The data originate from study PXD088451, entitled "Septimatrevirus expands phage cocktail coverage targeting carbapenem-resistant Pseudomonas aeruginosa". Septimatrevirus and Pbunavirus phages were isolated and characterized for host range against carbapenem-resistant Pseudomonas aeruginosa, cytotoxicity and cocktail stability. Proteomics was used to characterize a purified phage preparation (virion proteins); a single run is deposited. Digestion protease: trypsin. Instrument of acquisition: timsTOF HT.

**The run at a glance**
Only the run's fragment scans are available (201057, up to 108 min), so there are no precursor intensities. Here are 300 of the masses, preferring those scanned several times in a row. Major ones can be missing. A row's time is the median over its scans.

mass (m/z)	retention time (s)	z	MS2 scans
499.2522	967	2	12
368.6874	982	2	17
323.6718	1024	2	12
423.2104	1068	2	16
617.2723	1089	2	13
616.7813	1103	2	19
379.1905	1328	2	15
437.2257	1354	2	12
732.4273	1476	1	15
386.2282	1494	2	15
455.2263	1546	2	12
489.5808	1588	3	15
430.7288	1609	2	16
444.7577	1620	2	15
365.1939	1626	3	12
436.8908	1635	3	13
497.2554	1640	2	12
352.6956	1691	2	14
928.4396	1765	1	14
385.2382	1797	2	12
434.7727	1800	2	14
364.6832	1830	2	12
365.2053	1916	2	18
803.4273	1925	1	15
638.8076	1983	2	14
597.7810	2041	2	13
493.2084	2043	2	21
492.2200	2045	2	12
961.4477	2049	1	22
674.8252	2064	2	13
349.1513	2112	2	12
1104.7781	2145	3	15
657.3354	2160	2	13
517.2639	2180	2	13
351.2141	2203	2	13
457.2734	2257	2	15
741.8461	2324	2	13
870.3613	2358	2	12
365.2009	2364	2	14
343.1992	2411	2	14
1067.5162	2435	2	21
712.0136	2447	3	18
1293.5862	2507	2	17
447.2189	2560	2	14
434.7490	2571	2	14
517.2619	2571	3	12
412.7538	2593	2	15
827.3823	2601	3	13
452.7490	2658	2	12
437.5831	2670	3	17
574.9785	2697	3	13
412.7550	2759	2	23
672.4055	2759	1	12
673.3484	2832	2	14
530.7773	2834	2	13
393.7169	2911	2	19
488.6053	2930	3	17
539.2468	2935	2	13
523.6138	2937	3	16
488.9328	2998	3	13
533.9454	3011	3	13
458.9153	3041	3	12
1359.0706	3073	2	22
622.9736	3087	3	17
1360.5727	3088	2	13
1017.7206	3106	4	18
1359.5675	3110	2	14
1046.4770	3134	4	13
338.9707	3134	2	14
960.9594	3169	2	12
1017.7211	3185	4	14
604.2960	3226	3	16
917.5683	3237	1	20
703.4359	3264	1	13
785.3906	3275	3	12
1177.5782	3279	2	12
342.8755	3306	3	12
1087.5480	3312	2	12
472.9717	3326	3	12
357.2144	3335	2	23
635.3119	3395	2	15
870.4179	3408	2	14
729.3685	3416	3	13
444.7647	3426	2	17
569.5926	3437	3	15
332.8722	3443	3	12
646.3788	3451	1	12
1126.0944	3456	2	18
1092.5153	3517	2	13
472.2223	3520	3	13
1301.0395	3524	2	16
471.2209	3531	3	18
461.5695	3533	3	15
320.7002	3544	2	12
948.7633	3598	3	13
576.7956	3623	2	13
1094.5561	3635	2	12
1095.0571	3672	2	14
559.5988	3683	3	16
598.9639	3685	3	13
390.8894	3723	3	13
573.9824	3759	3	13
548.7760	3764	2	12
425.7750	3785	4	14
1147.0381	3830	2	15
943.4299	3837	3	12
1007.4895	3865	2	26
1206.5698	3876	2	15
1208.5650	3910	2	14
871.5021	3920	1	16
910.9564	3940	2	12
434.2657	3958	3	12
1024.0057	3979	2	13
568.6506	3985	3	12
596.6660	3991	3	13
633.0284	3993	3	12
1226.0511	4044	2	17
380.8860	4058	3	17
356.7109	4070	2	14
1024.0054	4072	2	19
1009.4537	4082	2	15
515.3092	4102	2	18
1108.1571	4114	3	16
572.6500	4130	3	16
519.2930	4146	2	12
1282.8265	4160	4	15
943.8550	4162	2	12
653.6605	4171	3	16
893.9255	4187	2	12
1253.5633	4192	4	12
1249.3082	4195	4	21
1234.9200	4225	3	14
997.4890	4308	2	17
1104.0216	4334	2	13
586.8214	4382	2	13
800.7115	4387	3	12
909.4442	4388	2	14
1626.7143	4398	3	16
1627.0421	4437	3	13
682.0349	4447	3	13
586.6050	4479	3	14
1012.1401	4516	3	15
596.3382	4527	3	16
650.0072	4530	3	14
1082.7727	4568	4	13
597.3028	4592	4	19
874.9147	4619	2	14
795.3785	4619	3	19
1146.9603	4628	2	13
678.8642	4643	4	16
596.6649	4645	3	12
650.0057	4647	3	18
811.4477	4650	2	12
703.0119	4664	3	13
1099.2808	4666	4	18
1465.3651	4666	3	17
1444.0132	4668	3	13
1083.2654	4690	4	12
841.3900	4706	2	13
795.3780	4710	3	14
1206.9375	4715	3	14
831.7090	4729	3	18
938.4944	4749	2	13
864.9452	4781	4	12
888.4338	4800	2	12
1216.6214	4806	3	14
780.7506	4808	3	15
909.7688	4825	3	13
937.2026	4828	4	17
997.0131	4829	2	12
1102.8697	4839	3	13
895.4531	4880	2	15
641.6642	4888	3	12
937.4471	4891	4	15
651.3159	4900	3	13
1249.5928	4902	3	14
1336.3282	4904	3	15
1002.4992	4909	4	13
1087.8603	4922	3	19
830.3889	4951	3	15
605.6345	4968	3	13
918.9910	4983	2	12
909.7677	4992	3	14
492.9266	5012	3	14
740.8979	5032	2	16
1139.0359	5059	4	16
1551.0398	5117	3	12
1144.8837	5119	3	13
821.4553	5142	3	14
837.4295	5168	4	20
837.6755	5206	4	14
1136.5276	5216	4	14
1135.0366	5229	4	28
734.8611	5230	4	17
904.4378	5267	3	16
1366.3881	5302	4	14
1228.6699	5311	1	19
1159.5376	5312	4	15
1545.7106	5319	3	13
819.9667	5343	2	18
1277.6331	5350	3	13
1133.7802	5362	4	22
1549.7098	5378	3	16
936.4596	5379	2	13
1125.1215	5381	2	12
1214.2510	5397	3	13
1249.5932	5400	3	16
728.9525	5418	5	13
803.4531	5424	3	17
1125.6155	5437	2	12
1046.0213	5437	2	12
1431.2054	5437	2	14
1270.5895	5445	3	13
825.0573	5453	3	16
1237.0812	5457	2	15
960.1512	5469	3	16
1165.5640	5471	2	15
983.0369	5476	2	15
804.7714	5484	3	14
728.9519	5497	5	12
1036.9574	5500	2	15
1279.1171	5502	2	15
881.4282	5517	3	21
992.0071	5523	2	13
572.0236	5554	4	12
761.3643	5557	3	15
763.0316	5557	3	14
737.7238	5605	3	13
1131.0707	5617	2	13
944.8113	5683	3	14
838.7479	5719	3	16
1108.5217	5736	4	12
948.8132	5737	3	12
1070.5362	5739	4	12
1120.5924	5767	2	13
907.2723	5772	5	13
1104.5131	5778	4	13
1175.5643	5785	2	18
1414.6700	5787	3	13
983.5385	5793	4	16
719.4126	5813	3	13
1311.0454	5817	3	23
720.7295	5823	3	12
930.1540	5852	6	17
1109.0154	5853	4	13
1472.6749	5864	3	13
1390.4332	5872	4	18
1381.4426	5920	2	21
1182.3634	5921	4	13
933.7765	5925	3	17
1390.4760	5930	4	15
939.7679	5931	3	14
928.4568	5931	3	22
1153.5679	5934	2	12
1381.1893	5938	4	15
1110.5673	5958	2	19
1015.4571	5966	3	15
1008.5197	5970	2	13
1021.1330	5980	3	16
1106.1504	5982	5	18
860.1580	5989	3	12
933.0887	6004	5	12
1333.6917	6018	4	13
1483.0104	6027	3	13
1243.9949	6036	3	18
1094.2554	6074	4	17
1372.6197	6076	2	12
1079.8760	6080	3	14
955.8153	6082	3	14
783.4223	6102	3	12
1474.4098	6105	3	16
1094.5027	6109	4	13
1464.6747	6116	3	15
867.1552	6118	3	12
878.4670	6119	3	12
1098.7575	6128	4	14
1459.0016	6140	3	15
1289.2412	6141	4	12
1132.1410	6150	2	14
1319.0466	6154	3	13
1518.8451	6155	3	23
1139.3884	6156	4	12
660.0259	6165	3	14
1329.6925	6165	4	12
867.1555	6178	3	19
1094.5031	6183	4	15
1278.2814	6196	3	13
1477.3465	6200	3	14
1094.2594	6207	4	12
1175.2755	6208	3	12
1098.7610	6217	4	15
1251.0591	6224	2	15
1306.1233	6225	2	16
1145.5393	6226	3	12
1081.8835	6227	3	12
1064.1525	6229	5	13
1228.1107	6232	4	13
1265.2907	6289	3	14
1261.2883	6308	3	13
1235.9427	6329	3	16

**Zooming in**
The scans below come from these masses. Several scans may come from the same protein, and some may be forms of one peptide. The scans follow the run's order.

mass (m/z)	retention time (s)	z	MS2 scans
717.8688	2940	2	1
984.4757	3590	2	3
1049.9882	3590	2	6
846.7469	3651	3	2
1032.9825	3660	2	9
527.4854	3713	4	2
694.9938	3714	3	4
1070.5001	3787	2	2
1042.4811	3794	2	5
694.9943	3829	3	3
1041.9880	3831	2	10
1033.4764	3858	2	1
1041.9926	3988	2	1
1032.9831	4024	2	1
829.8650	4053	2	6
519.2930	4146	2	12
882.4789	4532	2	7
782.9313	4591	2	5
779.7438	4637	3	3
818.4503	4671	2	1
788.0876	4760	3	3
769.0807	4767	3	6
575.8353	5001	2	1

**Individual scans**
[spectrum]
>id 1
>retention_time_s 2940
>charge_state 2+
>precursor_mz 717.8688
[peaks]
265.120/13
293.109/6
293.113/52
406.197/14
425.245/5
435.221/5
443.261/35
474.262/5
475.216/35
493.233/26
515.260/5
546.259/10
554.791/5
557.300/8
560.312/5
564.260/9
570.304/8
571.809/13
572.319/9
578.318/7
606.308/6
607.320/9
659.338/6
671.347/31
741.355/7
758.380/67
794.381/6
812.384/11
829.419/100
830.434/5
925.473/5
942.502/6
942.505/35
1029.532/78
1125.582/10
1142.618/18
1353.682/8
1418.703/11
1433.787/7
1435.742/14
Sequence: YEISLASNNPQAK, 99%
Protein: Tail fiber protein (A0AB39AI84, Pseudomonas phage Baskent_P2_ICU)
Interpreted peaks: [(265.12, "a2"), (293.11, "b2"), (406.20, "b3"), (443.26, "y4"), (475.22, "b4-18"), (493.23, "b4"), (557.30, "y5"), (571.81, "y11^2"), (578.32, "a5"), (606.31, "b5"), (659.34, "b6-18"), (671.35, "y6"), (741.36, "y7-17"), (758.38, "y7"), (812.38, "y8-17"), (829.42, "y8"), (925.47, "y9-17"), (942.50, "y9"), (1029.53, "y10"), (1125.58, "y11-17"), (1142.62, "y11")]

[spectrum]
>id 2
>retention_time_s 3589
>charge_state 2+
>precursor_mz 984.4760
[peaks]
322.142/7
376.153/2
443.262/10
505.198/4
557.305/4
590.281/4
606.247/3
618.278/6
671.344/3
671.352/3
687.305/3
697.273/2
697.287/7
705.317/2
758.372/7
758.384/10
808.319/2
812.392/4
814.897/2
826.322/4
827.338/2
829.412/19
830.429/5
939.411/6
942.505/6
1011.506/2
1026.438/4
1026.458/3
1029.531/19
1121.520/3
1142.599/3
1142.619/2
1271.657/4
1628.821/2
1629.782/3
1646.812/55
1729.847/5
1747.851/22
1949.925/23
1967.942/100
Relative to scan 1, this peptide measures about 533.21 Da heavier. Shared peaks include scan 1's y4, y5, y6, y7, y8, y9, y10 and y11. Shifted by that mass: scan 1's b2 to 826.32 (b7 here), b3 to 939.41 (b8 here), b4 to 1026.44 (b9 here).
Sequence: GYTPDYEISLASNNPQAK, 99%
Protein: Tail fiber protein (A0AB39AI84, Pseudomonas phage Baskent_P2_ICU)
Interpreted peaks: [(322.14, "b3"), (376.15, "PDY internal"), (443.26, "y4"), (505.20, "PDYE internal"), (557.31, "y5"), (618.28, "PDYEI internal"), (671.34, "y6"), (697.29, "b6"), (758.38, "y7"), (808.32, "b7-18"), (812.39, "y8-17"), (814.90, "y15-18^2"), (826.32, "b7"), (829.41, "y8"), (939.41, "b8"), (942.51, "y9"), (1011.51, "y10-18"), (1026.44, "b9"), (1029.53, "y10"), (1121.52, "b10-18"), (1142.62, "y11"), (1271.66, "y12"), (1628.82, "y15-18"), (1629.78, "y15-17"), (1646.81, "y15"), (1729.85, "y16-18"), (1747.85, "y16"), (1967.94, "p")]

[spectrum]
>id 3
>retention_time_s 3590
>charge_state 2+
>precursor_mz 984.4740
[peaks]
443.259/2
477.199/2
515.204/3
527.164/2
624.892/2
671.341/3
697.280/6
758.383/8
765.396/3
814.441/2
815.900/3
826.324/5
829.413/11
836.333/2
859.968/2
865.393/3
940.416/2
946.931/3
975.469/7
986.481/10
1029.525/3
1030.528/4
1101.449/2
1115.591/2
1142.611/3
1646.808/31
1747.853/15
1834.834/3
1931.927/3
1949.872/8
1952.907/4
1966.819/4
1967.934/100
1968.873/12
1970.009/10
The same precursor as scan 2 and at about the same time. Shared peaks include that scan's y4, y6, y7, y8, y10, y11, y15 and y16.
Sequence: GYTPDYEISLASNNPQAK, 99%
Protein: Tail fiber protein (A0AB39AI84, Pseudomonas phage Baskent_P2_ICU)
Interpreted peaks: [(443.26, "y4"), (477.20, "YTPD internal"), (671.34, "y6"), (697.28, "b6"), (758.38, "y7"), (826.32, "b7"), (829.41, "y8"), (975.47, "p-18^2"), (1029.53, "y10"), (1142.61, "y11"), (1646.81, "y15"), (1747.85, "y16"), (1967.93, "p")]

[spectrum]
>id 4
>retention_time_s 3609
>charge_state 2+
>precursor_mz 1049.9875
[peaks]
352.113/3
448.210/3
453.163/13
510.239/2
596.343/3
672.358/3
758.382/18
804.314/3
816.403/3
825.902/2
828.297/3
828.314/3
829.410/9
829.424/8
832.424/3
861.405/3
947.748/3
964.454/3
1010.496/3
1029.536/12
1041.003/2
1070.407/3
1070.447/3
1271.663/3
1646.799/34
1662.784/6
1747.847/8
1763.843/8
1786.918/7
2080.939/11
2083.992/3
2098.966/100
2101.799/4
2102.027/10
Sequence: no peptide assigned

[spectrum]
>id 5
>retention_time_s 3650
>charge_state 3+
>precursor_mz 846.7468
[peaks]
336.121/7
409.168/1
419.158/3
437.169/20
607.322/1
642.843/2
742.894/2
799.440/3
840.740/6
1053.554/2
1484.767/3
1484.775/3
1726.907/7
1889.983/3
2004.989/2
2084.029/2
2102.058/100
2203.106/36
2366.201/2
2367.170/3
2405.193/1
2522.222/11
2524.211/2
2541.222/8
Sequence: DGYTPDYEISLASNNPQAKAVER, 90%
Protein: Tail fiber protein (A0AB39AI84, Pseudomonas phage Baskent_P2_ICU)
Interpreted peaks: [(336.12, "b3"), (419.16, "b4-18"), (437.17, "b4"), (607.32, "y11^2"), (642.84, "y12^2"), (742.89, "y14^2"), (799.44, "y15^2"), (840.74, "p-18^3"), (1484.78, "y14"), (1726.91, "y16"), (1889.98, "y17"), (2004.99, "y18"), (2084.03, "y19-18"), (2102.06, "y19"), (2203.11, "y20"), (2366.20, "y21"), (2405.19, "y22-18")]

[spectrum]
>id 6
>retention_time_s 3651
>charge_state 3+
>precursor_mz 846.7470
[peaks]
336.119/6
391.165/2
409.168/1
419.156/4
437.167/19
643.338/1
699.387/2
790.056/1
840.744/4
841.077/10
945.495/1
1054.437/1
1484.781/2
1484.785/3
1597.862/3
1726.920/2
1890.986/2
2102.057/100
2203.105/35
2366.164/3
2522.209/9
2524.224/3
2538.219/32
The same precursor as scan 5 and at about the same time. Shared peaks include scan 5's b3, b4, y14, y16, y19, y20 and y21.
Sequence: DGYTPDYEISLASNNPQAKAVER, 90%
Protein: Tail fiber protein (A0AB39AI84, Pseudomonas phage Baskent_P2_ICU)
Interpreted peaks: [(336.12, "b3"), (419.16, "b4-18"), (437.17, "b4"), (840.74, "p-18^3"), (841.08, "p-18^3 isotope"), (945.50, "y17^2"), (1054.44, "b9"), (1484.78, "y14"), (1597.86, "y15"), (1726.92, "y16"), (2102.06, "y19"), (2203.11, "y20"), (2366.16, "y21"), (2538.22, "p")]

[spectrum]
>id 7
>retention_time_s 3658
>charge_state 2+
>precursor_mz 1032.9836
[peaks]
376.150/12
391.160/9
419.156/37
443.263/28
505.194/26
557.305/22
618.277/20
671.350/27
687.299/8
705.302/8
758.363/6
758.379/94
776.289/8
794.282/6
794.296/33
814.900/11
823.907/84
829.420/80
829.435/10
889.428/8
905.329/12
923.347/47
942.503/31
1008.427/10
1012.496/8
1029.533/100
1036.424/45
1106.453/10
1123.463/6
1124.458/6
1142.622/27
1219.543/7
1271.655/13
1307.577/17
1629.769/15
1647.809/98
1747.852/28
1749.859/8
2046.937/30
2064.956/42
Against scan 2, this peptide measures about 97.02 Da heavier. The peaks in common include scan 2's y6, y7, y8, y9, y10, y11, y12 and y16. Moved by the same mass: that scan's b3 to 419.16 (b4 here), b6 to 794.30 (b7 here), b7 to 923.35 (b8 here), b8 to 1036.42 (b9 here), b9 to 1123.46 (b10 here).
Sequence: D(-h2o)GYTPDYEISLASNNPQAK, 80% / DGYT(-h2o)PDYEISLASNNPQAK, 10%
Protein: Tail fiber protein (A0AB39AI84, Pseudomonas phage Baskent_P2_ICU)
Interpreted peaks for the leading candidate: [(376.15, "PDY internal"), (391.16, "a4"), (419.16, "b4"), (443.26, "y4"), (505.19, "PDYE internal"), (557.31, "y5"), (618.28, "PDYEI internal"), (671.35, "y6"), (758.38, "y7"), (776.29, "b7-18"), (794.30, "b7"), (814.90, "y15-18^2"), (823.91, "y15^2"), (829.42, "y8"), (905.33, "b8-18"), (923.35, "b8"), (942.50, "y9"), (1008.43, "a9"), (1012.50, "y10-17"), (1029.53, "y10"), (1036.42, "b9"), (1123.46, "b10"), (1124.46, "b10 isotope"), (1142.62, "y11"), (1271.66, "y12"), (1307.58, "b12"), (1629.77, "y15-17"), (1747.85, "y16"), (2064.96, "p")]

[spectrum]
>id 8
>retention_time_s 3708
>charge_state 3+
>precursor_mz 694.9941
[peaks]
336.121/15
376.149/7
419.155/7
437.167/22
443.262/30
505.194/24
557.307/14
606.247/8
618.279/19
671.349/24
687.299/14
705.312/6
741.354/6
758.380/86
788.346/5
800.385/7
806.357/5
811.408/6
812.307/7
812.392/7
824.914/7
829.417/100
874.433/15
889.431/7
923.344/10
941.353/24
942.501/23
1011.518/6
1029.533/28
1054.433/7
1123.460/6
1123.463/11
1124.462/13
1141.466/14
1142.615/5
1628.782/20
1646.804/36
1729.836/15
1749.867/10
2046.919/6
Against scan 2, the neutral mass is about 115.02 Da heavier. Shared peaks include that scan's y5, y6, y7, y8, y9, y10, y11 and y15. Shifted by that mass: scan 2's b3 to 437.17 (b4 here), b6 to 812.31 (b7 here), b7 to 941.35 (b8 here), b8 to 1054.43 (b9 here), b9 to 1141.47 (b10 here).
Sequence: DGYTPDYEISLASNNPQAK, 99%
Protein: Tail fiber protein (A0AB39AI84, Pseudomonas phage Baskent_P2_ICU)
Interpreted peaks: [(336.12, "b3"), (376.15, "PDY internal"), (419.16, "b4-18"), (437.17, "b4"), (443.26, "y4"), (505.19, "PDYE internal"), (557.31, "y5"), (618.28, "PDYEI internal"), (671.35, "y6"), (705.31, "PDYEIS internal"), (741.35, "y7-17"), (758.38, "y7"), (811.41, "y8-18"), (812.31, "b7"), (812.39, "y8-17"), (829.42, "y8"), (874.43, "y16^2"), (923.34, "b8-18"), (941.35, "b8"), (942.50, "y9"), (1011.52, "y10-18"), (1029.53, "y10"), (1054.43, "b9"), (1123.46, "b10-18"), (1141.47, "b10"), (1142.62, "y11"), (1628.78, "y15-18"), (1646.80, "y15"), (1729.84, "y16-18")]

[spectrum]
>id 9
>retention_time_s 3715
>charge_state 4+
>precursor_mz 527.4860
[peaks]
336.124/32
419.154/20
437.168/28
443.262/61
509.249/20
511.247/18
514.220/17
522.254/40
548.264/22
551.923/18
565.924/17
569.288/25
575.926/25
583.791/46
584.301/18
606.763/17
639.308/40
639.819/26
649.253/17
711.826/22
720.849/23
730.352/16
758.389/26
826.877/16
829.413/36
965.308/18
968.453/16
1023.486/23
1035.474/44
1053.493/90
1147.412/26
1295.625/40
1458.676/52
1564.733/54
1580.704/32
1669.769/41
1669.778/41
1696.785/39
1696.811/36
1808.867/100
Sequence: DGYTPDYEISLASNNPQAK plus an aluminium ion in place of three protons (+23.958 Da), site not determined, 40%
Protein: Tail fiber protein (A0AB39AI84, Pseudomonas phage Baskent_P2_ICU), if the peptide is right
Interpreted peaks: [(336.12, "b3"), (419.15, "b4-18"), (437.17, "b4"), (443.26, "y4"), (639.31, "y12-18^2"), (649.25, "b6"), (720.85, "y13-18^2"), (758.39, "y7"), (826.88, "y15-18^2"), (829.41, "y8"), (965.31, "b8"), (1147.41, "b10-18"), (1295.63, "y12"), (1458.68, "y13")]

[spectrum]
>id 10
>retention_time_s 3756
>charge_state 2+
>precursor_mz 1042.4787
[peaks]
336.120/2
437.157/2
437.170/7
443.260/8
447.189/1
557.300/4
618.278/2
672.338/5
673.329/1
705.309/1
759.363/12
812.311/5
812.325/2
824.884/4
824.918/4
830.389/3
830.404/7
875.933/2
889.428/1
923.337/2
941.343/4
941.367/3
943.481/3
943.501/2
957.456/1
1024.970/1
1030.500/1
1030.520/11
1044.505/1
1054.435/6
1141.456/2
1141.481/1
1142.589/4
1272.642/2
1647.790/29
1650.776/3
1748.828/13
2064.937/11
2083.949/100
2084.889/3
Relative to scan 8, this peptide measures about 0.98 Da heavier. The peaks in common include that scan's b3, b4, b7, b8, b9, b10, y4 and y5. Shifted by that mass: that scan's y6 to 672.34, y7 to 759.36, y8 to 830.40, y9 to 943.48, y10 to 1030.52.
Sequence: DGYTPDYEISLASN(deam)NPQAK, 85% / DGYTPDYEISLASNN(deam)PQAK, 10%
Protein: Tail fiber protein (A0AB39AI84, Pseudomonas phage Baskent_P2_ICU)
Interpreted peaks for the leading candidate: [(336.12, "b3"), (437.17, "b4"), (443.26, "y4"), (557.30, "y5"), (618.28, "PDYEI internal"), (672.34, "y6"), (705.31, "PDYEIS internal"), (759.36, "y7"), (812.31, "b7"), (830.40, "y8"), (923.34, "b8-18"), (941.34, "b8"), (943.48, "y9"), (1030.52, "y10"), (1054.44, "b9"), (1141.48, "b10"), (1272.64, "y12"), (1647.79, "y15"), (1748.83, "y16"), (2083.95, "p")]

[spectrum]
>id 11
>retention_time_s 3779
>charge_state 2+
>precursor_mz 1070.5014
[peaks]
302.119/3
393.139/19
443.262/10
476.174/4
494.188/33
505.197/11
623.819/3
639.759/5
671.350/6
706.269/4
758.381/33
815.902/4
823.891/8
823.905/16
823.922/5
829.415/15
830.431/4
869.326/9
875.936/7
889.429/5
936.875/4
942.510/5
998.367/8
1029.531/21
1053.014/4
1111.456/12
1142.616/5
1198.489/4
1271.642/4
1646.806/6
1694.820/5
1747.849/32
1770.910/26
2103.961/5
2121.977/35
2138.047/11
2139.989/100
Compared with scan 8, the neutral mass is about 57.03 Da heavier. Shared peaks include that scan's y4, y6, y7, y8, y9, y10, y11 and y15. Shifted by that mass: that scan's b3 to 393.14, b4 to 494.19, b7 to 869.33, b8 to 998.37, b9 to 1111.46.
Sequence: (cam)-DGYTPDYEISLASNNPQAK, 70%
Protein: Tail fiber protein (A0AB39AI84, Pseudomonas phage Baskent_P2_ICU), if the peptide is right
Interpreted peaks: [(393.14, "b3"), (443.26, "y4"), (476.17, "b4-18"), (494.19, "b4"), (505.20, "PDYE internal"), (671.35, "y6"), (706.27, "b6"), (758.38, "y7"), (823.91, "y15^2"), (829.42, "y8"), (869.33, "b7"), (942.51, "y9"), (998.37, "b8"), (1029.53, "y10"), (1111.46, "b9"), (1142.62, "y11"), (1198.49, "b10"), (1271.64, "y12"), (1646.81, "y15"), (1747.85, "y16"), (2139.99, "p")]

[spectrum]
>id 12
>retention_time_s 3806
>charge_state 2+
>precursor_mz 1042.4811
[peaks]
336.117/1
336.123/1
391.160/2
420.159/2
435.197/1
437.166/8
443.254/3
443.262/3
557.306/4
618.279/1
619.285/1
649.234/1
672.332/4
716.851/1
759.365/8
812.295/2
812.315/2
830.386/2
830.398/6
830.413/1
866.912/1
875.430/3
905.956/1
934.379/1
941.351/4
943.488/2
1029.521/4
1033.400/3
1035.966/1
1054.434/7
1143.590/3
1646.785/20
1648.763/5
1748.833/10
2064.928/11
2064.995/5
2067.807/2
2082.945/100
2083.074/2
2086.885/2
Same precursor as scan 10. The peaks in common include that scan's b9, y4, y5, y6, y7, y8, y9 and y16.
Sequence: DGYTPDYEISLASN(deam)NPQAK, 95% / DGYTPDYEISLASNN(deam)PQAK, 5%
Protein: Tail fiber protein (A0AB39AI84, Pseudomonas phage Baskent_P2_ICU)
Interpreted peaks for the leading candidate: [(336.12, "b3"), (437.17, "b4"), (443.26, "y4"), (557.31, "y5"), (618.28, "PDYEI internal"), (649.23, "b6"), (672.33, "y6"), (759.37, "y7"), (812.32, "b7"), (830.40, "y8"), (941.35, "b8"), (943.49, "y9"), (1054.43, "b9"), (1143.59, "y11"), (1748.83, "y16")]

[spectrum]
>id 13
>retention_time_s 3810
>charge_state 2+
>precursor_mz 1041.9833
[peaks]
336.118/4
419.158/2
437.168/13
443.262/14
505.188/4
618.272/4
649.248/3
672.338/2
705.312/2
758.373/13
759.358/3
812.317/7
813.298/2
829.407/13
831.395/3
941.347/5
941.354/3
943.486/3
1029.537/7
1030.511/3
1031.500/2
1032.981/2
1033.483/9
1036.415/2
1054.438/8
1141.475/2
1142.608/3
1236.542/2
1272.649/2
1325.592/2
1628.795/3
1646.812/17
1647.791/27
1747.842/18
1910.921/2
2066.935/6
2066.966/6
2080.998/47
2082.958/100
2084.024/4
The same neutral mass as scan 8, at another charge, but 2 min later. Shared peaks include scan 8's b9, b10, y4, y7, y8, y10, y11 and y15.
Sequence: DGYTPDYEISLASNNPQAK, 99%
Protein: Tail fiber protein (A0AB39AI84, Pseudomonas phage Baskent_P2_ICU)
Interpreted peaks: [(336.12, "b3"), (419.16, "b4-18"), (437.17, "b4"), (443.26, "y4"), (649.25, "b6"), (705.31, "PDYEIS internal"), (758.37, "y7"), (812.32, "b7"), (829.41, "y8"), (941.35, "b8"), (1029.54, "y10"), (1032.98, "p-18^2"), (1033.48, "p-17^2"), (1036.42, "b9-18"), (1054.44, "b9"), (1141.48, "b10"), (1142.61, "y11"), (1236.54, "b11-18"), (1325.59, "b12"), (1628.80, "y15-18"), (1646.81, "y15"), (1747.84, "y16"), (1910.92, "y17"), (2082.96, "p")]

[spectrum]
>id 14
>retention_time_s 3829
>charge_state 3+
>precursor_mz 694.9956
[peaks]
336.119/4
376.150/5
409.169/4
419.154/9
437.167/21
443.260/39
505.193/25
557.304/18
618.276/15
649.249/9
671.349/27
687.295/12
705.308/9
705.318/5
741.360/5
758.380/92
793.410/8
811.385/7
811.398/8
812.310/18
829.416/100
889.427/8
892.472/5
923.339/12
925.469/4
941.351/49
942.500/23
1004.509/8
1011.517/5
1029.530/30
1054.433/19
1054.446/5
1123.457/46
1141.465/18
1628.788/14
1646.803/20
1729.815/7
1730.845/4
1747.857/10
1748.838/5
Same precursor as scan 8, but 2 min later. Recurring here: that scan's y4, y5, y6, y7, y8, y9, y10 and y15.
Sequence: DGYTPDYEISLASNNPQAK, 99%
Protein: Tail fiber protein (A0AB39AI84, Pseudomonas phage Baskent_P2_ICU)
Interpreted peaks: [(336.12, "b3"), (376.15, "PDY internal"), (409.17, "a4"), (419.15, "b4-18"), (437.17, "b4"), (443.26, "y4"), (505.19, "PDYE internal"), (557.30, "y5"), (618.28, "PDYEI internal"), (649.25, "b6"), (671.35, "y6"), (705.31, "PDYEIS internal"), (741.36, "y7-17"), (758.38, "y7"), (811.40, "y8-18"), (812.31, "b7"), (829.42, "y8"), (923.34, "b8-18"), (925.47, "y9-17"), (941.35, "b8"), (942.50, "y9"), (1011.52, "y10-18"), (1029.53, "y10"), (1054.43, "b9"), (1123.46, "b10-18"), (1141.47, "b10"), (1628.79, "y15-18"), (1646.80, "y15"), (1747.86, "y16")]

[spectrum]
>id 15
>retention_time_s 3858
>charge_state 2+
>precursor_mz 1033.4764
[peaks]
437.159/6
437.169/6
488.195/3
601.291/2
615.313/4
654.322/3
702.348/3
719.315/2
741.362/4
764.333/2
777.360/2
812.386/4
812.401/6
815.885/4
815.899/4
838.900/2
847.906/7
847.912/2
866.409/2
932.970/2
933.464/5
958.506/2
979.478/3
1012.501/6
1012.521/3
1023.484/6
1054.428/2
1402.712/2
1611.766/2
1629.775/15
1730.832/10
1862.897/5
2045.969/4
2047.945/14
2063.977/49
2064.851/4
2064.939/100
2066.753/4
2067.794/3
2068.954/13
Sequence: DGYTPDYEISLASN(-nh3)NPQAK, 15% / DGYTPDYEISLASNN(-nh3)PQAK, 15% / DGYTPDYEISLASNNPQ(-nh3)AK, 5%
Protein: Tail fiber protein (A0AB39AI84, Pseudomonas phage Baskent_P2_ICU), if the peptide is right
Interpreted peaks for the leading candidate: [(437.17, "b4"), (654.32, "y6"), (741.36, "y7"), (812.39, "y8"), (1012.50, "y10"), (1054.43, "b9"), (1611.77, "y15-18"), (1629.78, "y15"), (1730.83, "y16")]

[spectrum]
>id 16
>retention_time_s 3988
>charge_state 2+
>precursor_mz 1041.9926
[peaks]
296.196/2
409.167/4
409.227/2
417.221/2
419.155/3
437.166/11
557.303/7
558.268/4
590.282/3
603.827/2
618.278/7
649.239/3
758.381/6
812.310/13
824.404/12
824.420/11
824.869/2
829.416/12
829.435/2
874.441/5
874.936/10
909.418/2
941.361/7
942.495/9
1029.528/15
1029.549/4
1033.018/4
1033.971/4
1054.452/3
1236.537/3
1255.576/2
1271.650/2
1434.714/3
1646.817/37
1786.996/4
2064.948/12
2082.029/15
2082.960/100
The same neutral mass as scan 14, in a different charge state, but 3 min later. Recurring here: that scan's b8, b9, y5, y7, y8, y9, y10 and y15.
Sequence: DGYTPDYEISLASNNPQAK, 99%
Protein: Tail fiber protein (A0AB39AI84, Pseudomonas phage Baskent_P2_ICU)
Interpreted peaks: [(419.16, "b4-18"), (437.17, "b4"), (557.30, "y5"), (618.28, "PDYEI internal"), (649.24, "b6"), (758.38, "y7"), (812.31, "b7"), (829.42, "y8"), (874.44, "y16^2"), (874.94, "y16^2 isotope"), (941.36, "b8"), (942.50, "y9"), (1029.53, "y10"), (1054.45, "b9"), (1236.54, "b11-18"), (1271.65, "y12"), (1434.71, "y13"), (1646.82, "y15"), (2082.96, "p")]

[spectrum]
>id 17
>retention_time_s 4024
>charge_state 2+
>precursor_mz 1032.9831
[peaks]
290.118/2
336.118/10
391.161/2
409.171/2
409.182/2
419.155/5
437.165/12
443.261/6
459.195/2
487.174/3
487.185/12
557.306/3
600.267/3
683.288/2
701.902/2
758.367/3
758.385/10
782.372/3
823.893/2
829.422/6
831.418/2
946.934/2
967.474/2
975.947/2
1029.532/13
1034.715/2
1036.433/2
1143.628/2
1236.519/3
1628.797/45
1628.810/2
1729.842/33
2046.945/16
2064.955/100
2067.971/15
Sequence: DGYTPD(-h2o)YEISLASNNPQAK, 25% / DGYTPDYE(-h2o)ISLASNNPQAK, 15%
Protein: Tail fiber protein (A0AB39AI84, Pseudomonas phage Baskent_P2_ICU), if the peptide is right
Interpreted peaks for the leading candidate: [(336.12, "b3"), (409.17, "a4"), (419.16, "b4-18"), (437.17, "b4"), (443.26, "y4"), (487.19, "PD(-h2o)YE internal"), (557.31, "y5"), (600.27, "PD(-h2o)YEI internal"), (758.39, "y7"), (829.42, "y8"), (1029.53, "y10"), (1036.43, "b9"), (1236.52, "b11"), (1628.80, "y15"), (1729.84, "y16"), (2064.96, "p")]

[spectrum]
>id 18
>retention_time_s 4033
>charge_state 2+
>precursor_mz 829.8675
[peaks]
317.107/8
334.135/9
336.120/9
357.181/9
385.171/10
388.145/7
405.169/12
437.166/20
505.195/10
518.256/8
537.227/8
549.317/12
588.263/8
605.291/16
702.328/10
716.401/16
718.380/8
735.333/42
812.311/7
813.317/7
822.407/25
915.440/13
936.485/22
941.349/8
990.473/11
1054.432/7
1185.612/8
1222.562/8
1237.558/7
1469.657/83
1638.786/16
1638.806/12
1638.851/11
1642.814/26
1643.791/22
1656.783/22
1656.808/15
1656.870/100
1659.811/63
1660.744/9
Against scan 13, the neutral mass is about 424.23 Da lighter. Shared peaks include that scan's b3, b4, b7, b8 and b9. Shifted by that mass: scan 13's y7 to 334.14 (y3 here), y8 to 405.17 (y4 here), y10 to 605.29 (y6 here), y11 to 718.38 (y7 here), y15 to 1222.56 (y11 here).
Sequence: DGYTPDYEISLASNN, 99%
Protein: Tail fiber protein (A0AB39AI84, Pseudomonas phage Baskent_P2_ICU)
Interpreted peaks: [(317.11, "y3-17"), (334.14, "y3"), (336.12, "b3"), (388.15, "y4-17"), (405.17, "y4"), (437.17, "b4"), (505.20, "PDYE internal"), (518.26, "y5"), (588.26, "y6-17"), (605.29, "y6"), (718.38, "y7"), (812.31, "b7"), (813.32, "b7 isotope"), (941.35, "b8"), (1054.43, "b9"), (1222.56, "y11"), (1469.66, "y13-17")]

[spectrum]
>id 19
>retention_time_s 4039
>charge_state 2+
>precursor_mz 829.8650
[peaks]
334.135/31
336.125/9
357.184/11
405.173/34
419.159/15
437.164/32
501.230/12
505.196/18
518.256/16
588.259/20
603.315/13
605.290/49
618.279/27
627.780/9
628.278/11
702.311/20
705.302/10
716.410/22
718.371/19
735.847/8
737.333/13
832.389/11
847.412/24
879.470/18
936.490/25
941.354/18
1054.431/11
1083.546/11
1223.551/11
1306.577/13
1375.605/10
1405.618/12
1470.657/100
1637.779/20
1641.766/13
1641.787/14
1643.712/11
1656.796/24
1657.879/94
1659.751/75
The same precursor as scan 18 and at about the same time. The peaks in common include scan 18's b4, b8, b9, y3, y4, y5, y6 and y7.
Sequence: DGYTPDYEISLASNN, 99%
Protein: Tail fiber protein (A0AB39AI84, Pseudomonas phage Baskent_P2_ICU)
Interpreted peaks: [(334.14, "y3"), (336.13, "b3"), (405.17, "y4"), (419.16, "b4-18"), (437.16, "b4"), (501.23, "y5-17"), (518.26, "y5"), (588.26, "y6-17"), (605.29, "y6"), (618.28, "PDYEI internal"), (705.30, "PDYEIS internal"), (718.37, "y7"), (847.41, "y8"), (941.35, "b8"), (1054.43, "b9"), (1306.58, "y12-17")]

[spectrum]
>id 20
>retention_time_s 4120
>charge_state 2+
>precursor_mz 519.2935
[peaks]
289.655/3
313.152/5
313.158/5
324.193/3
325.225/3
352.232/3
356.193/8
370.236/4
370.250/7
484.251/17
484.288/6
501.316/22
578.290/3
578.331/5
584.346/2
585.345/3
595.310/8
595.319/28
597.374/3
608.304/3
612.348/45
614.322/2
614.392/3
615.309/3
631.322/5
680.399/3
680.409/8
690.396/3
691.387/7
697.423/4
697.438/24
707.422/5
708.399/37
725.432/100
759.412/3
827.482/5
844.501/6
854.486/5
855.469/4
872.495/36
Sequence: KIQNQLFF, 98%
Protein: Tail fiber protein (A0AB39AI84, Pseudomonas phage Baskent_P2_ICU)
Interpreted peaks: [(313.15, "y2"), (352.23, "b3-18"), (356.19, "IQN internal"), (370.25, "b3"), (484.25, "IQNQ internal"), (484.29, "b4"), (595.32, "b5-17"), (612.35, "b5"), (697.44, "a6"), (707.42, "b6-18"), (708.40, "b6-17"), (725.43, "b6"), (844.50, "a7"), (854.49, "b7-18"), (855.47, "b7-17"), (872.50, "b7")]

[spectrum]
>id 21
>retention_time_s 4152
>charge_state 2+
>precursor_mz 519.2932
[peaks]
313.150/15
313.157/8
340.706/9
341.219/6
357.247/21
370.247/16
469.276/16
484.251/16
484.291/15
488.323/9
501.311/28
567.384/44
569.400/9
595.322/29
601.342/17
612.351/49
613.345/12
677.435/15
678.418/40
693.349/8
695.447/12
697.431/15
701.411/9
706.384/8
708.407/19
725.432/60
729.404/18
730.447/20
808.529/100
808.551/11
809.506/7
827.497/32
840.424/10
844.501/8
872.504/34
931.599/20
The same precursor as scan 20. Recurring here: scan 20's b3, b4, b5, b6, b7 and y2.
Sequence: KIQNQLFF, 98%
Protein: Tail fiber protein (A0AB39AI84, Pseudomonas phage Baskent_P2_ICU)
Interpreted peaks: [(313.16, "y2"), (370.25, "b3"), (484.25, "IQNQ internal"), (484.29, "b4"), (595.32, "b5-17"), (612.35, "b5"), (708.41, "b6-17"), (725.43, "b6"), (872.50, "b7")]

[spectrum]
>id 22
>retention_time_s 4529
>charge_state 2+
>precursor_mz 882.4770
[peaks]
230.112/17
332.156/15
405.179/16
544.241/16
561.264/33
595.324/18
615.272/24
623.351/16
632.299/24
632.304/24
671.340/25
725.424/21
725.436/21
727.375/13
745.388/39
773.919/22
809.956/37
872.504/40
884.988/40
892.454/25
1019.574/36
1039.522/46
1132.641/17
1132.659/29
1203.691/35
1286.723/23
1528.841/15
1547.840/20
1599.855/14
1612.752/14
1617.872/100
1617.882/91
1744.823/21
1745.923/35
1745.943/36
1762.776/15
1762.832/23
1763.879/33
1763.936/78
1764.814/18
Against scan 20, this peptide measures about 726.37 Da heavier. Recurring here: that scan's b6 and b7. Shifted by that mass: that scan's y2 to 1039.52 (y9 here).
Sequence: KIQNQLFFIATQNAQ, 99%
Protein: Tail fiber protein (A0AB39AI84, Pseudomonas phage Baskent_P2_ICU)
Interpreted peaks: [(230.11, "TQ internal"), (332.16, "y3"), (544.24, "y5-17"), (561.26, "y5"), (595.32, "b5-17"), (615.27, "y6-17"), (632.30, "y6"), (725.44, "b6"), (727.38, "y7-18"), (745.39, "y7"), (773.92, "b13^2"), (872.50, "b7"), (892.45, "y8"), (1019.57, "b8"), (1039.52, "y9"), (1132.66, "b9"), (1203.69, "b10"), (1286.72, "b11-18"), (1528.84, "b13-18"), (1599.86, "b14-18"), (1617.87, "b14")]

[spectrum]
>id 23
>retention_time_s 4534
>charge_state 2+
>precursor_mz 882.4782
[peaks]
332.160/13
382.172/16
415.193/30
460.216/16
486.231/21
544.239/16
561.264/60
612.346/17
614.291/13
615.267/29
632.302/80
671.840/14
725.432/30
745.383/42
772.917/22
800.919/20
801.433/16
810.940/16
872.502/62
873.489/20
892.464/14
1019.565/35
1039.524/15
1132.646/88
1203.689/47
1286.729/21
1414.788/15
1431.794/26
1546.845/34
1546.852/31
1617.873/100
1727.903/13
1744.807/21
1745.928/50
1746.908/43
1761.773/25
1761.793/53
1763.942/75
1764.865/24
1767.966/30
The same precursor as scan 22 and at about the same time. Recurring here: that scan's b10, b14, y3, y5, y6, y7, y8 and y9.
Sequence: KIQNQLFFIATQNAQ, 99%
Protein: Tail fiber protein (A0AB39AI84, Pseudomonas phage Baskent_P2_ICU)
Interpreted peaks: [(332.16, "y3"), (415.19, "ATQN internal"), (460.22, "y4"), (544.24, "y5-17"), (561.26, "y5"), (612.35, "b5"), (614.29, "y6-18"), (615.27, "y6-17"), (632.30, "y6"), (725.43, "b6"), (745.38, "y7"), (800.92, "b14-17^2"), (872.50, "b7"), (892.46, "y8"), (1019.57, "b8"), (1039.52, "y9"), (1132.65, "b9"), (1203.69, "b10"), (1286.73, "b11-18"), (1414.79, "b12-18"), (1546.85, "b13"), (1617.87, "b14"), (1763.94, "p")]

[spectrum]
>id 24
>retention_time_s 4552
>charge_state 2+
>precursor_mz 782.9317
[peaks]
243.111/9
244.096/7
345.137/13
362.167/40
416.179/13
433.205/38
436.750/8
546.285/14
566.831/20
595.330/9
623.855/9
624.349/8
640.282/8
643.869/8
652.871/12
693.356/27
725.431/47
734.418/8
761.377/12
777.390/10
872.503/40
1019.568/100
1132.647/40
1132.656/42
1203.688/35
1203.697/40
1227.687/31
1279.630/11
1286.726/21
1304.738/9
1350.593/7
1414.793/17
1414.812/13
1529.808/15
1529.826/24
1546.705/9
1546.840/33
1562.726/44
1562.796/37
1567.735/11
Relative to scan 22, this peptide measures about 199.09 Da lighter. The peaks in common include scan 22's b6, b7, b8, b9 and b10. Shifted by that mass: that scan's y5 to 362.17 (y3 here), y6 to 433.21 (y4 here), y7 to 546.29 (y5 here), y8 to 693.36 (y6 here).
Sequence: KIQNQLFFIATQN, 99%
Protein: Tail fiber protein (A0AB39AI84, Pseudomonas phage Baskent_P2_ICU)
Interpreted peaks: [(243.11, "y2-18"), (244.10, "y2-17"), (345.14, "y3-17"), (362.17, "y3"), (416.18, "y4-17"), (433.21, "y4"), (436.75, "b7^2"), (546.29, "y5"), (566.83, "b9^2"), (643.87, "b11-18^2"), (652.87, "b11^2"), (693.36, "y6"), (725.43, "b6"), (872.50, "b7"), (1019.57, "b8"), (1132.65, "b9"), (1203.69, "b10"), (1286.73, "b11-18"), (1304.74, "b11"), (1414.79, "b12-18")]

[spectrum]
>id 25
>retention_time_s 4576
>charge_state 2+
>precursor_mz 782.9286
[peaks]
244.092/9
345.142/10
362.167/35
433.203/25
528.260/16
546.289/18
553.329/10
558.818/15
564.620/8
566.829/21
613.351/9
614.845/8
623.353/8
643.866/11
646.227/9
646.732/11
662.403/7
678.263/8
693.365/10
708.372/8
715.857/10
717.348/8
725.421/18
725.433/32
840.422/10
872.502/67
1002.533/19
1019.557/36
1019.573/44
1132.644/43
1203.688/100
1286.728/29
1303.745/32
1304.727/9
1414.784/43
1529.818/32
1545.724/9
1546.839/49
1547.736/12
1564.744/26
The same precursor as scan 24 and at about the same time. The peaks in common include that scan's b9, b9^2, b10, b11, y3, y4, y5 and y6.
Sequence: KIQNQLFFIATQN, 99%
Protein: Tail fiber protein (A0AB39AI84, Pseudomonas phage Baskent_P2_ICU)
Interpreted peaks: [(244.09, "y2-17"), (345.14, "y3-17"), (362.17, "y3"), (433.20, "y4"), (546.29, "y5"), (566.83, "b9^2"), (643.87, "b11-18^2"), (693.37, "y6"), (725.43, "b6"), (840.42, "y7"), (872.50, "b7"), (1002.53, "b8-17"), (1019.57, "b8"), (1132.64, "b9"), (1203.69, "b10"), (1286.73, "b11-18"), (1304.73, "b11"), (1414.78, "b12-18")]

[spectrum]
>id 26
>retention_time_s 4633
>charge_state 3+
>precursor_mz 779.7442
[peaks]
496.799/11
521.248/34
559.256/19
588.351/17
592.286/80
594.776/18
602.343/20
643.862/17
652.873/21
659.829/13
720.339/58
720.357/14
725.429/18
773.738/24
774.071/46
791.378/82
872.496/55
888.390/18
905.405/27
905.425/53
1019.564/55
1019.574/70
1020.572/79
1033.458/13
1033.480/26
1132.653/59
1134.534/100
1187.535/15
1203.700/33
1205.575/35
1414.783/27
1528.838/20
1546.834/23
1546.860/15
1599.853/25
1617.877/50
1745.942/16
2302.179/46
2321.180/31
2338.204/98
Compared with scan 23, this peptide measures about 573.27 Da heavier. Recurring here: that scan's b6, b7, b8, b9, b10, b13 and b14. Moved by the same mass: scan 23's y3 to 905.43 (y7 here), y4 to 1033.48 (y8 here), y5 to 1134.53 (y9 here), y6 to 1205.58 (y10 here).
Sequence: KIQNQLFFIATQNAQAW(diox)QR, 85%
Protein: Tail fiber protein (A0AB39AI84, Pseudomonas phage Baskent_P2_ICU)
Interpreted peaks: [(521.25, "y3"), (559.26, "y9-17^2"), (592.29, "y4"), (594.78, "y10-17^2"), (602.34, "b10^2"), (643.86, "b11-18^2"), (652.87, "b11^2"), (659.83, "y11^2"), (720.34, "y5"), (725.43, "b6"), (773.74, "p-18^3"), (774.07, "p-17^3"), (791.38, "y6"), (872.50, "b7"), (888.39, "y7-17"), (905.43, "y7"), (1019.56, "b8"), (1033.48, "y8"), (1132.65, "b9"), (1134.53, "y9"), (1187.54, "y10-18"), (1203.70, "b10"), (1205.58, "y10"), (1414.78, "b12-18"), (1528.84, "b13-18"), (1546.83, "b13"), (1599.85, "b14-18"), (1617.88, "b14"), (1745.94, "b15")]

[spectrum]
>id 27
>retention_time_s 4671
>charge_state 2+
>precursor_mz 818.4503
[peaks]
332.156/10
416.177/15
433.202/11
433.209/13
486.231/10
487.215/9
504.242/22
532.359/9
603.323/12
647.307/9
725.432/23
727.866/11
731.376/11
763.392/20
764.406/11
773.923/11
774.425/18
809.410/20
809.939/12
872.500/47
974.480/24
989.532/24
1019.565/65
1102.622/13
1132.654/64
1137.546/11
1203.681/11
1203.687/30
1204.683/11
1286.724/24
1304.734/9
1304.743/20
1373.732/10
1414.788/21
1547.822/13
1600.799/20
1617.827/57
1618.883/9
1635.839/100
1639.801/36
Against scan 24, this peptide measures about 71.04 Da heavier. The peaks in common include scan 24's b6, b7, b8, b9, b10 and b11. Moved by the same mass: that scan's y3 to 433.20 (y4 here), y4 to 504.24 (y5 here).
Sequence: KIQNQLFFIATQNA, 99%
Protein: Tail fiber protein (A0AB39AI84, Pseudomonas phage Baskent_P2_ICU)
Interpreted peaks: [(332.16, "y3"), (416.18, "y4-17"), (433.20, "y4"), (486.23, "y5-18"), (487.22, "y5-17"), (504.24, "y5"), (725.43, "b6"), (773.92, "b13^2"), (774.43, "b13^2 isotope"), (809.94, "p-17^2"), (872.50, "b7"), (1019.57, "b8"), (1132.65, "b9"), (1203.69, "b10"), (1204.68, "b10 isotope"), (1286.72, "b11-18"), (1304.73, "b11"), (1414.79, "b12-18")]

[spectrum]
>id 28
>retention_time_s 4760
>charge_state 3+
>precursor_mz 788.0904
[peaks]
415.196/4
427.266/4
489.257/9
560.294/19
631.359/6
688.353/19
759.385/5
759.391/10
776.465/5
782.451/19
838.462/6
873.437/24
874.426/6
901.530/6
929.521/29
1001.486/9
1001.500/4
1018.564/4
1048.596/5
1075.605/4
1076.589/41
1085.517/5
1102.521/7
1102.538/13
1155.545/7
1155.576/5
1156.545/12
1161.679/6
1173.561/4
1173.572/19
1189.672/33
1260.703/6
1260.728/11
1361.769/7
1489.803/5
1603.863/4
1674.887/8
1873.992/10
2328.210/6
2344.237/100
Sequence: K(cam)IQNQLFFIATQNAQAWQR, 70%
Protein: Tail fiber protein (A0AB39AI84, Pseudomonas phage Baskent_P2_ICU), if the peptide is right
Interpreted peaks: [(415.20, "ATQN internal"), (427.27, "b3"), (489.26, "y3"), (560.29, "y4"), (688.35, "y5"), (759.39, "y6"), (782.45, "b6"), (873.44, "y7"), (901.53, "a7"), (929.52, "b7"), (1001.49, "y8"), (1048.60, "a8"), (1076.59, "b8"), (1085.52, "y9-17"), (1102.54, "y9"), (1156.55, "y10-17"), (1161.68, "a9"), (1173.57, "y10"), (1189.67, "b9"), (1260.70, "b10"), (1361.77, "b11"), (1489.80, "b12"), (1603.86, "b13"), (1674.89, "b14"), (1873.99, "b16")]

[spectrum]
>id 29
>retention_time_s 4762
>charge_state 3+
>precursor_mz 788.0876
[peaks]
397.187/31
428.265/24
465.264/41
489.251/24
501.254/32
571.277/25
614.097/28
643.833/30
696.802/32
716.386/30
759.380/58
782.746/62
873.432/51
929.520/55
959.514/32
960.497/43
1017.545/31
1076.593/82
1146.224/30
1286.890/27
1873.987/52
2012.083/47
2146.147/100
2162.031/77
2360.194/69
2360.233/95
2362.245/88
Sequence: K(cam)IQNQLFFIATQNAQAWQR, 30% / (cam)-KIQNQLFFIATQNAQAWQR, 5%
Protein: Tail fiber protein (A0AB39AI84, Pseudomonas phage Baskent_P2_ICU), if the peptide is right
Interpreted peaks for the leading candidate: [(465.26, "b7^2"), (489.25, "y3"), (501.25, "y8^2"), (643.83, "y11^2"), (759.38, "y6"), (873.43, "y7"), (929.52, "b7"), (1076.59, "b8"), (1873.99, "b16"), (2362.25, "p")]

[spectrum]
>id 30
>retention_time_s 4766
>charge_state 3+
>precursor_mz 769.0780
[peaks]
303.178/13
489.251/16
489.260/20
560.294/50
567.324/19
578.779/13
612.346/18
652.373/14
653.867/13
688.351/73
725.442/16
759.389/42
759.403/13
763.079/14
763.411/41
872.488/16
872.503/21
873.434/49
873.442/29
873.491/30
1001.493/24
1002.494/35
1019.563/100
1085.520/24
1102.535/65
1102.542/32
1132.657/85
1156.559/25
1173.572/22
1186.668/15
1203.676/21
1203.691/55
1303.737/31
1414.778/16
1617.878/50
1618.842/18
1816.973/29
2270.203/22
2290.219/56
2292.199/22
Against scan 26, this peptide measures about 32.00 Da lighter. Recurring here: scan 26's b6, b7, b8, b9, b10 and b14. Shifted by that mass: that scan's y3 to 489.26, y4 to 560.29, y5 to 688.35, y6 to 759.39, y7 to 873.43.
Sequence: KIQNQLFFIATQNAQAWQR, 99%
Protein: Tail fiber protein (A0AB39AI84, Pseudomonas phage Baskent_P2_ICU)
Interpreted peaks: [(303.18, "y2"), (489.26, "y3"), (560.29, "y4"), (578.78, "y10-17^2"), (612.35, "b5"), (688.35, "y5"), (725.44, "b6"), (759.39, "y6"), (763.08, "p-18^3"), (763.41, "p-17^3"), (872.50, "b7"), (873.43, "y7"), (1001.49, "y8"), (1019.56, "b8"), (1085.52, "y9-17"), (1102.54, "y9"), (1132.66, "b9"), (1156.56, "y10-17"), (1173.57, "y10"), (1186.67, "b10-17"), (1203.69, "b10"), (1414.78, "b12-18"), (1617.88, "b14"), (1816.97, "b16")]

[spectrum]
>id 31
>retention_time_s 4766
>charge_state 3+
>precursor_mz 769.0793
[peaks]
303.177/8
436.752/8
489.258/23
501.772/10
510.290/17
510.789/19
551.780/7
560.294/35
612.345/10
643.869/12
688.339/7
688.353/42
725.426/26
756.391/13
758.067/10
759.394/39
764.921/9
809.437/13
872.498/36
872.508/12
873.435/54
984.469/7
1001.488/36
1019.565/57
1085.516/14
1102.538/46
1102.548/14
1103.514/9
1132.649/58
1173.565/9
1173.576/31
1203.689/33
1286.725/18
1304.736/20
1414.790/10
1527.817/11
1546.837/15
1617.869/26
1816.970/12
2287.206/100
The same precursor as scan 30 and at about the same time. Recurring here: that scan's y3, y4, y5, y6, y7, y8, y9 and y10.
Sequence: KIQNQLFFIATQNAQAWQR, 99%
Protein: Tail fiber protein (A0AB39AI84, Pseudomonas phage Baskent_P2_ICU)
Interpreted peaks: [(303.18, "y2"), (436.75, "b7^2"), (489.26, "y3"), (501.77, "b8-17^2"), (510.29, "b8^2"), (510.79, "b8^2 isotope"), (560.29, "y4"), (612.35, "b5"), (643.87, "b11-18^2"), (688.35, "y5"), (725.43, "b6"), (759.39, "y6"), (764.92, "b13-18^2"), (809.44, "b14^2"), (872.50, "b7"), (873.44, "y7"), (984.47, "y8-17"), (1001.49, "y8"), (1019.57, "b8"), (1085.52, "y9-17"), (1102.54, "y9"), (1132.65, "b9"), (1173.58, "y10"), (1203.69, "b10"), (1286.73, "b11-18"), (1304.74, "b11"), (1414.79, "b12-18"), (1546.84, "b13"), (1617.87, "b14"), (1816.97, "b16")]

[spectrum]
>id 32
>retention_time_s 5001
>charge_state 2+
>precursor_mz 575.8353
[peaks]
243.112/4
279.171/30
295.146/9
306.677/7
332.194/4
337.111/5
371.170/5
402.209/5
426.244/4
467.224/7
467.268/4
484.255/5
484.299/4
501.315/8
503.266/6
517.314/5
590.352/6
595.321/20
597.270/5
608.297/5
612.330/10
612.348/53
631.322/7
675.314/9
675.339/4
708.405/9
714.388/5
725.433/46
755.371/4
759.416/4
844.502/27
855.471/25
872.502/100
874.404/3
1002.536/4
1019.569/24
Against scan 20, this peptide measures about 113.08 Da heavier. Shared peaks include scan 20's b5, b6 and b7. Shifted by that mass: scan 20's y2 to 426.24 (y3 here).
Sequence: KIQNQLFFI, 98%
Protein: Tail fiber protein (A0AB39AI84, Pseudomonas phage Baskent_P2_ICU)
Interpreted peaks: [(243.11, "QN internal"), (279.17, "y2"), (295.15, "FF internal"), (306.68, "b5^2"), (371.17, "QNQ internal"), (426.24, "y3"), (484.26, "IQNQ internal"), (503.27, "NQLF internal"), (595.32, "b5-17"), (612.35, "b5"), (708.41, "b6-17"), (725.43, "b6"), (844.50, "a7"), (855.47, "b7-17"), (872.50, "b7"), (1002.54, "b8-17"), (1019.57, "b8")]

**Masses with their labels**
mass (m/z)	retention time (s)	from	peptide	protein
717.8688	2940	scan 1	YEISLASNNPQAK	Tail fiber protein (A0AB39AI84)
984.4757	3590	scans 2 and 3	GYTPDYEISLASNNPQAK	Tail fiber protein (A0AB39AI84)
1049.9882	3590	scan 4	unassigned	-
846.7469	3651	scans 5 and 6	DGYTPDYEISLASNNPQAKAVER	Tail fiber protein (A0AB39AI84)
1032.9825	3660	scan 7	D(-h2o)GYTPDYEISLASNNPQAK (site uncertain)	Tail fiber protein (A0AB39AI84)
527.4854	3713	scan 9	DGYTPDYEISLASNNPQAK, carrying an aluminium ion in place of three protons (+23.958 Da) at an undetermined site (only a guess)	Tail fiber protein (A0AB39AI84), if the peptide is right
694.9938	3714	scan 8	DGYTPDYEISLASNNPQAK	Tail fiber protein (A0AB39AI84)
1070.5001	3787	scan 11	(cam)-DGYTPDYEISLASNNPQAK (uncertain)	Tail fiber protein (A0AB39AI84), if the peptide is right
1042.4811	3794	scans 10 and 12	DGYTPDYEISLASN(deam)NPQAK (site uncertain)	Tail fiber protein (A0AB39AI84)
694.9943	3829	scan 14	DGYTPDYEISLASNNPQAK	Tail fiber protein (A0AB39AI84)
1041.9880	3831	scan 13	DGYTPDYEISLASNNPQAK	Tail fiber protein (A0AB39AI84)
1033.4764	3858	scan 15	DGYTPDYEISLASN(-nh3)NPQAK (only a guess)	Tail fiber protein (A0AB39AI84), if the peptide is right
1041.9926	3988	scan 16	DGYTPDYEISLASNNPQAK	Tail fiber protein (A0AB39AI84)
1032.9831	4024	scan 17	DGYTPD(-h2o)YEISLASNNPQAK (only a guess)	Tail fiber protein (A0AB39AI84), if the peptide is right
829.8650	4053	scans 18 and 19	DGYTPDYEISLASNN	Tail fiber protein (A0AB39AI84)
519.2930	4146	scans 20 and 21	KIQNQLFF	Tail fiber protein (A0AB39AI84)
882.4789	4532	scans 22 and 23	KIQNQLFFIATQNAQ	Tail fiber protein (A0AB39AI84)
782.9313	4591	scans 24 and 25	KIQNQLFFIATQN	Tail fiber protein (A0AB39AI84)
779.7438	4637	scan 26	KIQNQLFFIATQNAQAW(diox)QR	Tail fiber protein (A0AB39AI84)
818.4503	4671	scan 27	KIQNQLFFIATQNA	Tail fiber protein (A0AB39AI84)
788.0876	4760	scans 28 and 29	K(cam)IQNQLFFIATQNAQAWQR (uncertain)	Tail fiber protein (A0AB39AI84), if the peptide is right
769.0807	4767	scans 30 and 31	KIQNQLFFIATQNAQAWQR	Tail fiber protein (A0AB39AI84)
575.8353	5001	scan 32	KIQNQLFFI	Tail fiber protein (A0AB39AI84)

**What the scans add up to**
- Scans 1, 2, 3, 5, 6, 7, 8, 10, 12, 13, 14, 16, 18, 19, 20, 21, 22, 23, 24, 25, 26, 27, 30, 31 and 32: 11 peptides of Tail fiber protein (A0AB39AI84, Pseudomonas phage Baskent_P2_ICU). These scans cover residues 33-74 of its 964 residues. Scans 9, 11, 15, 17, 28 and 29 may belong here too.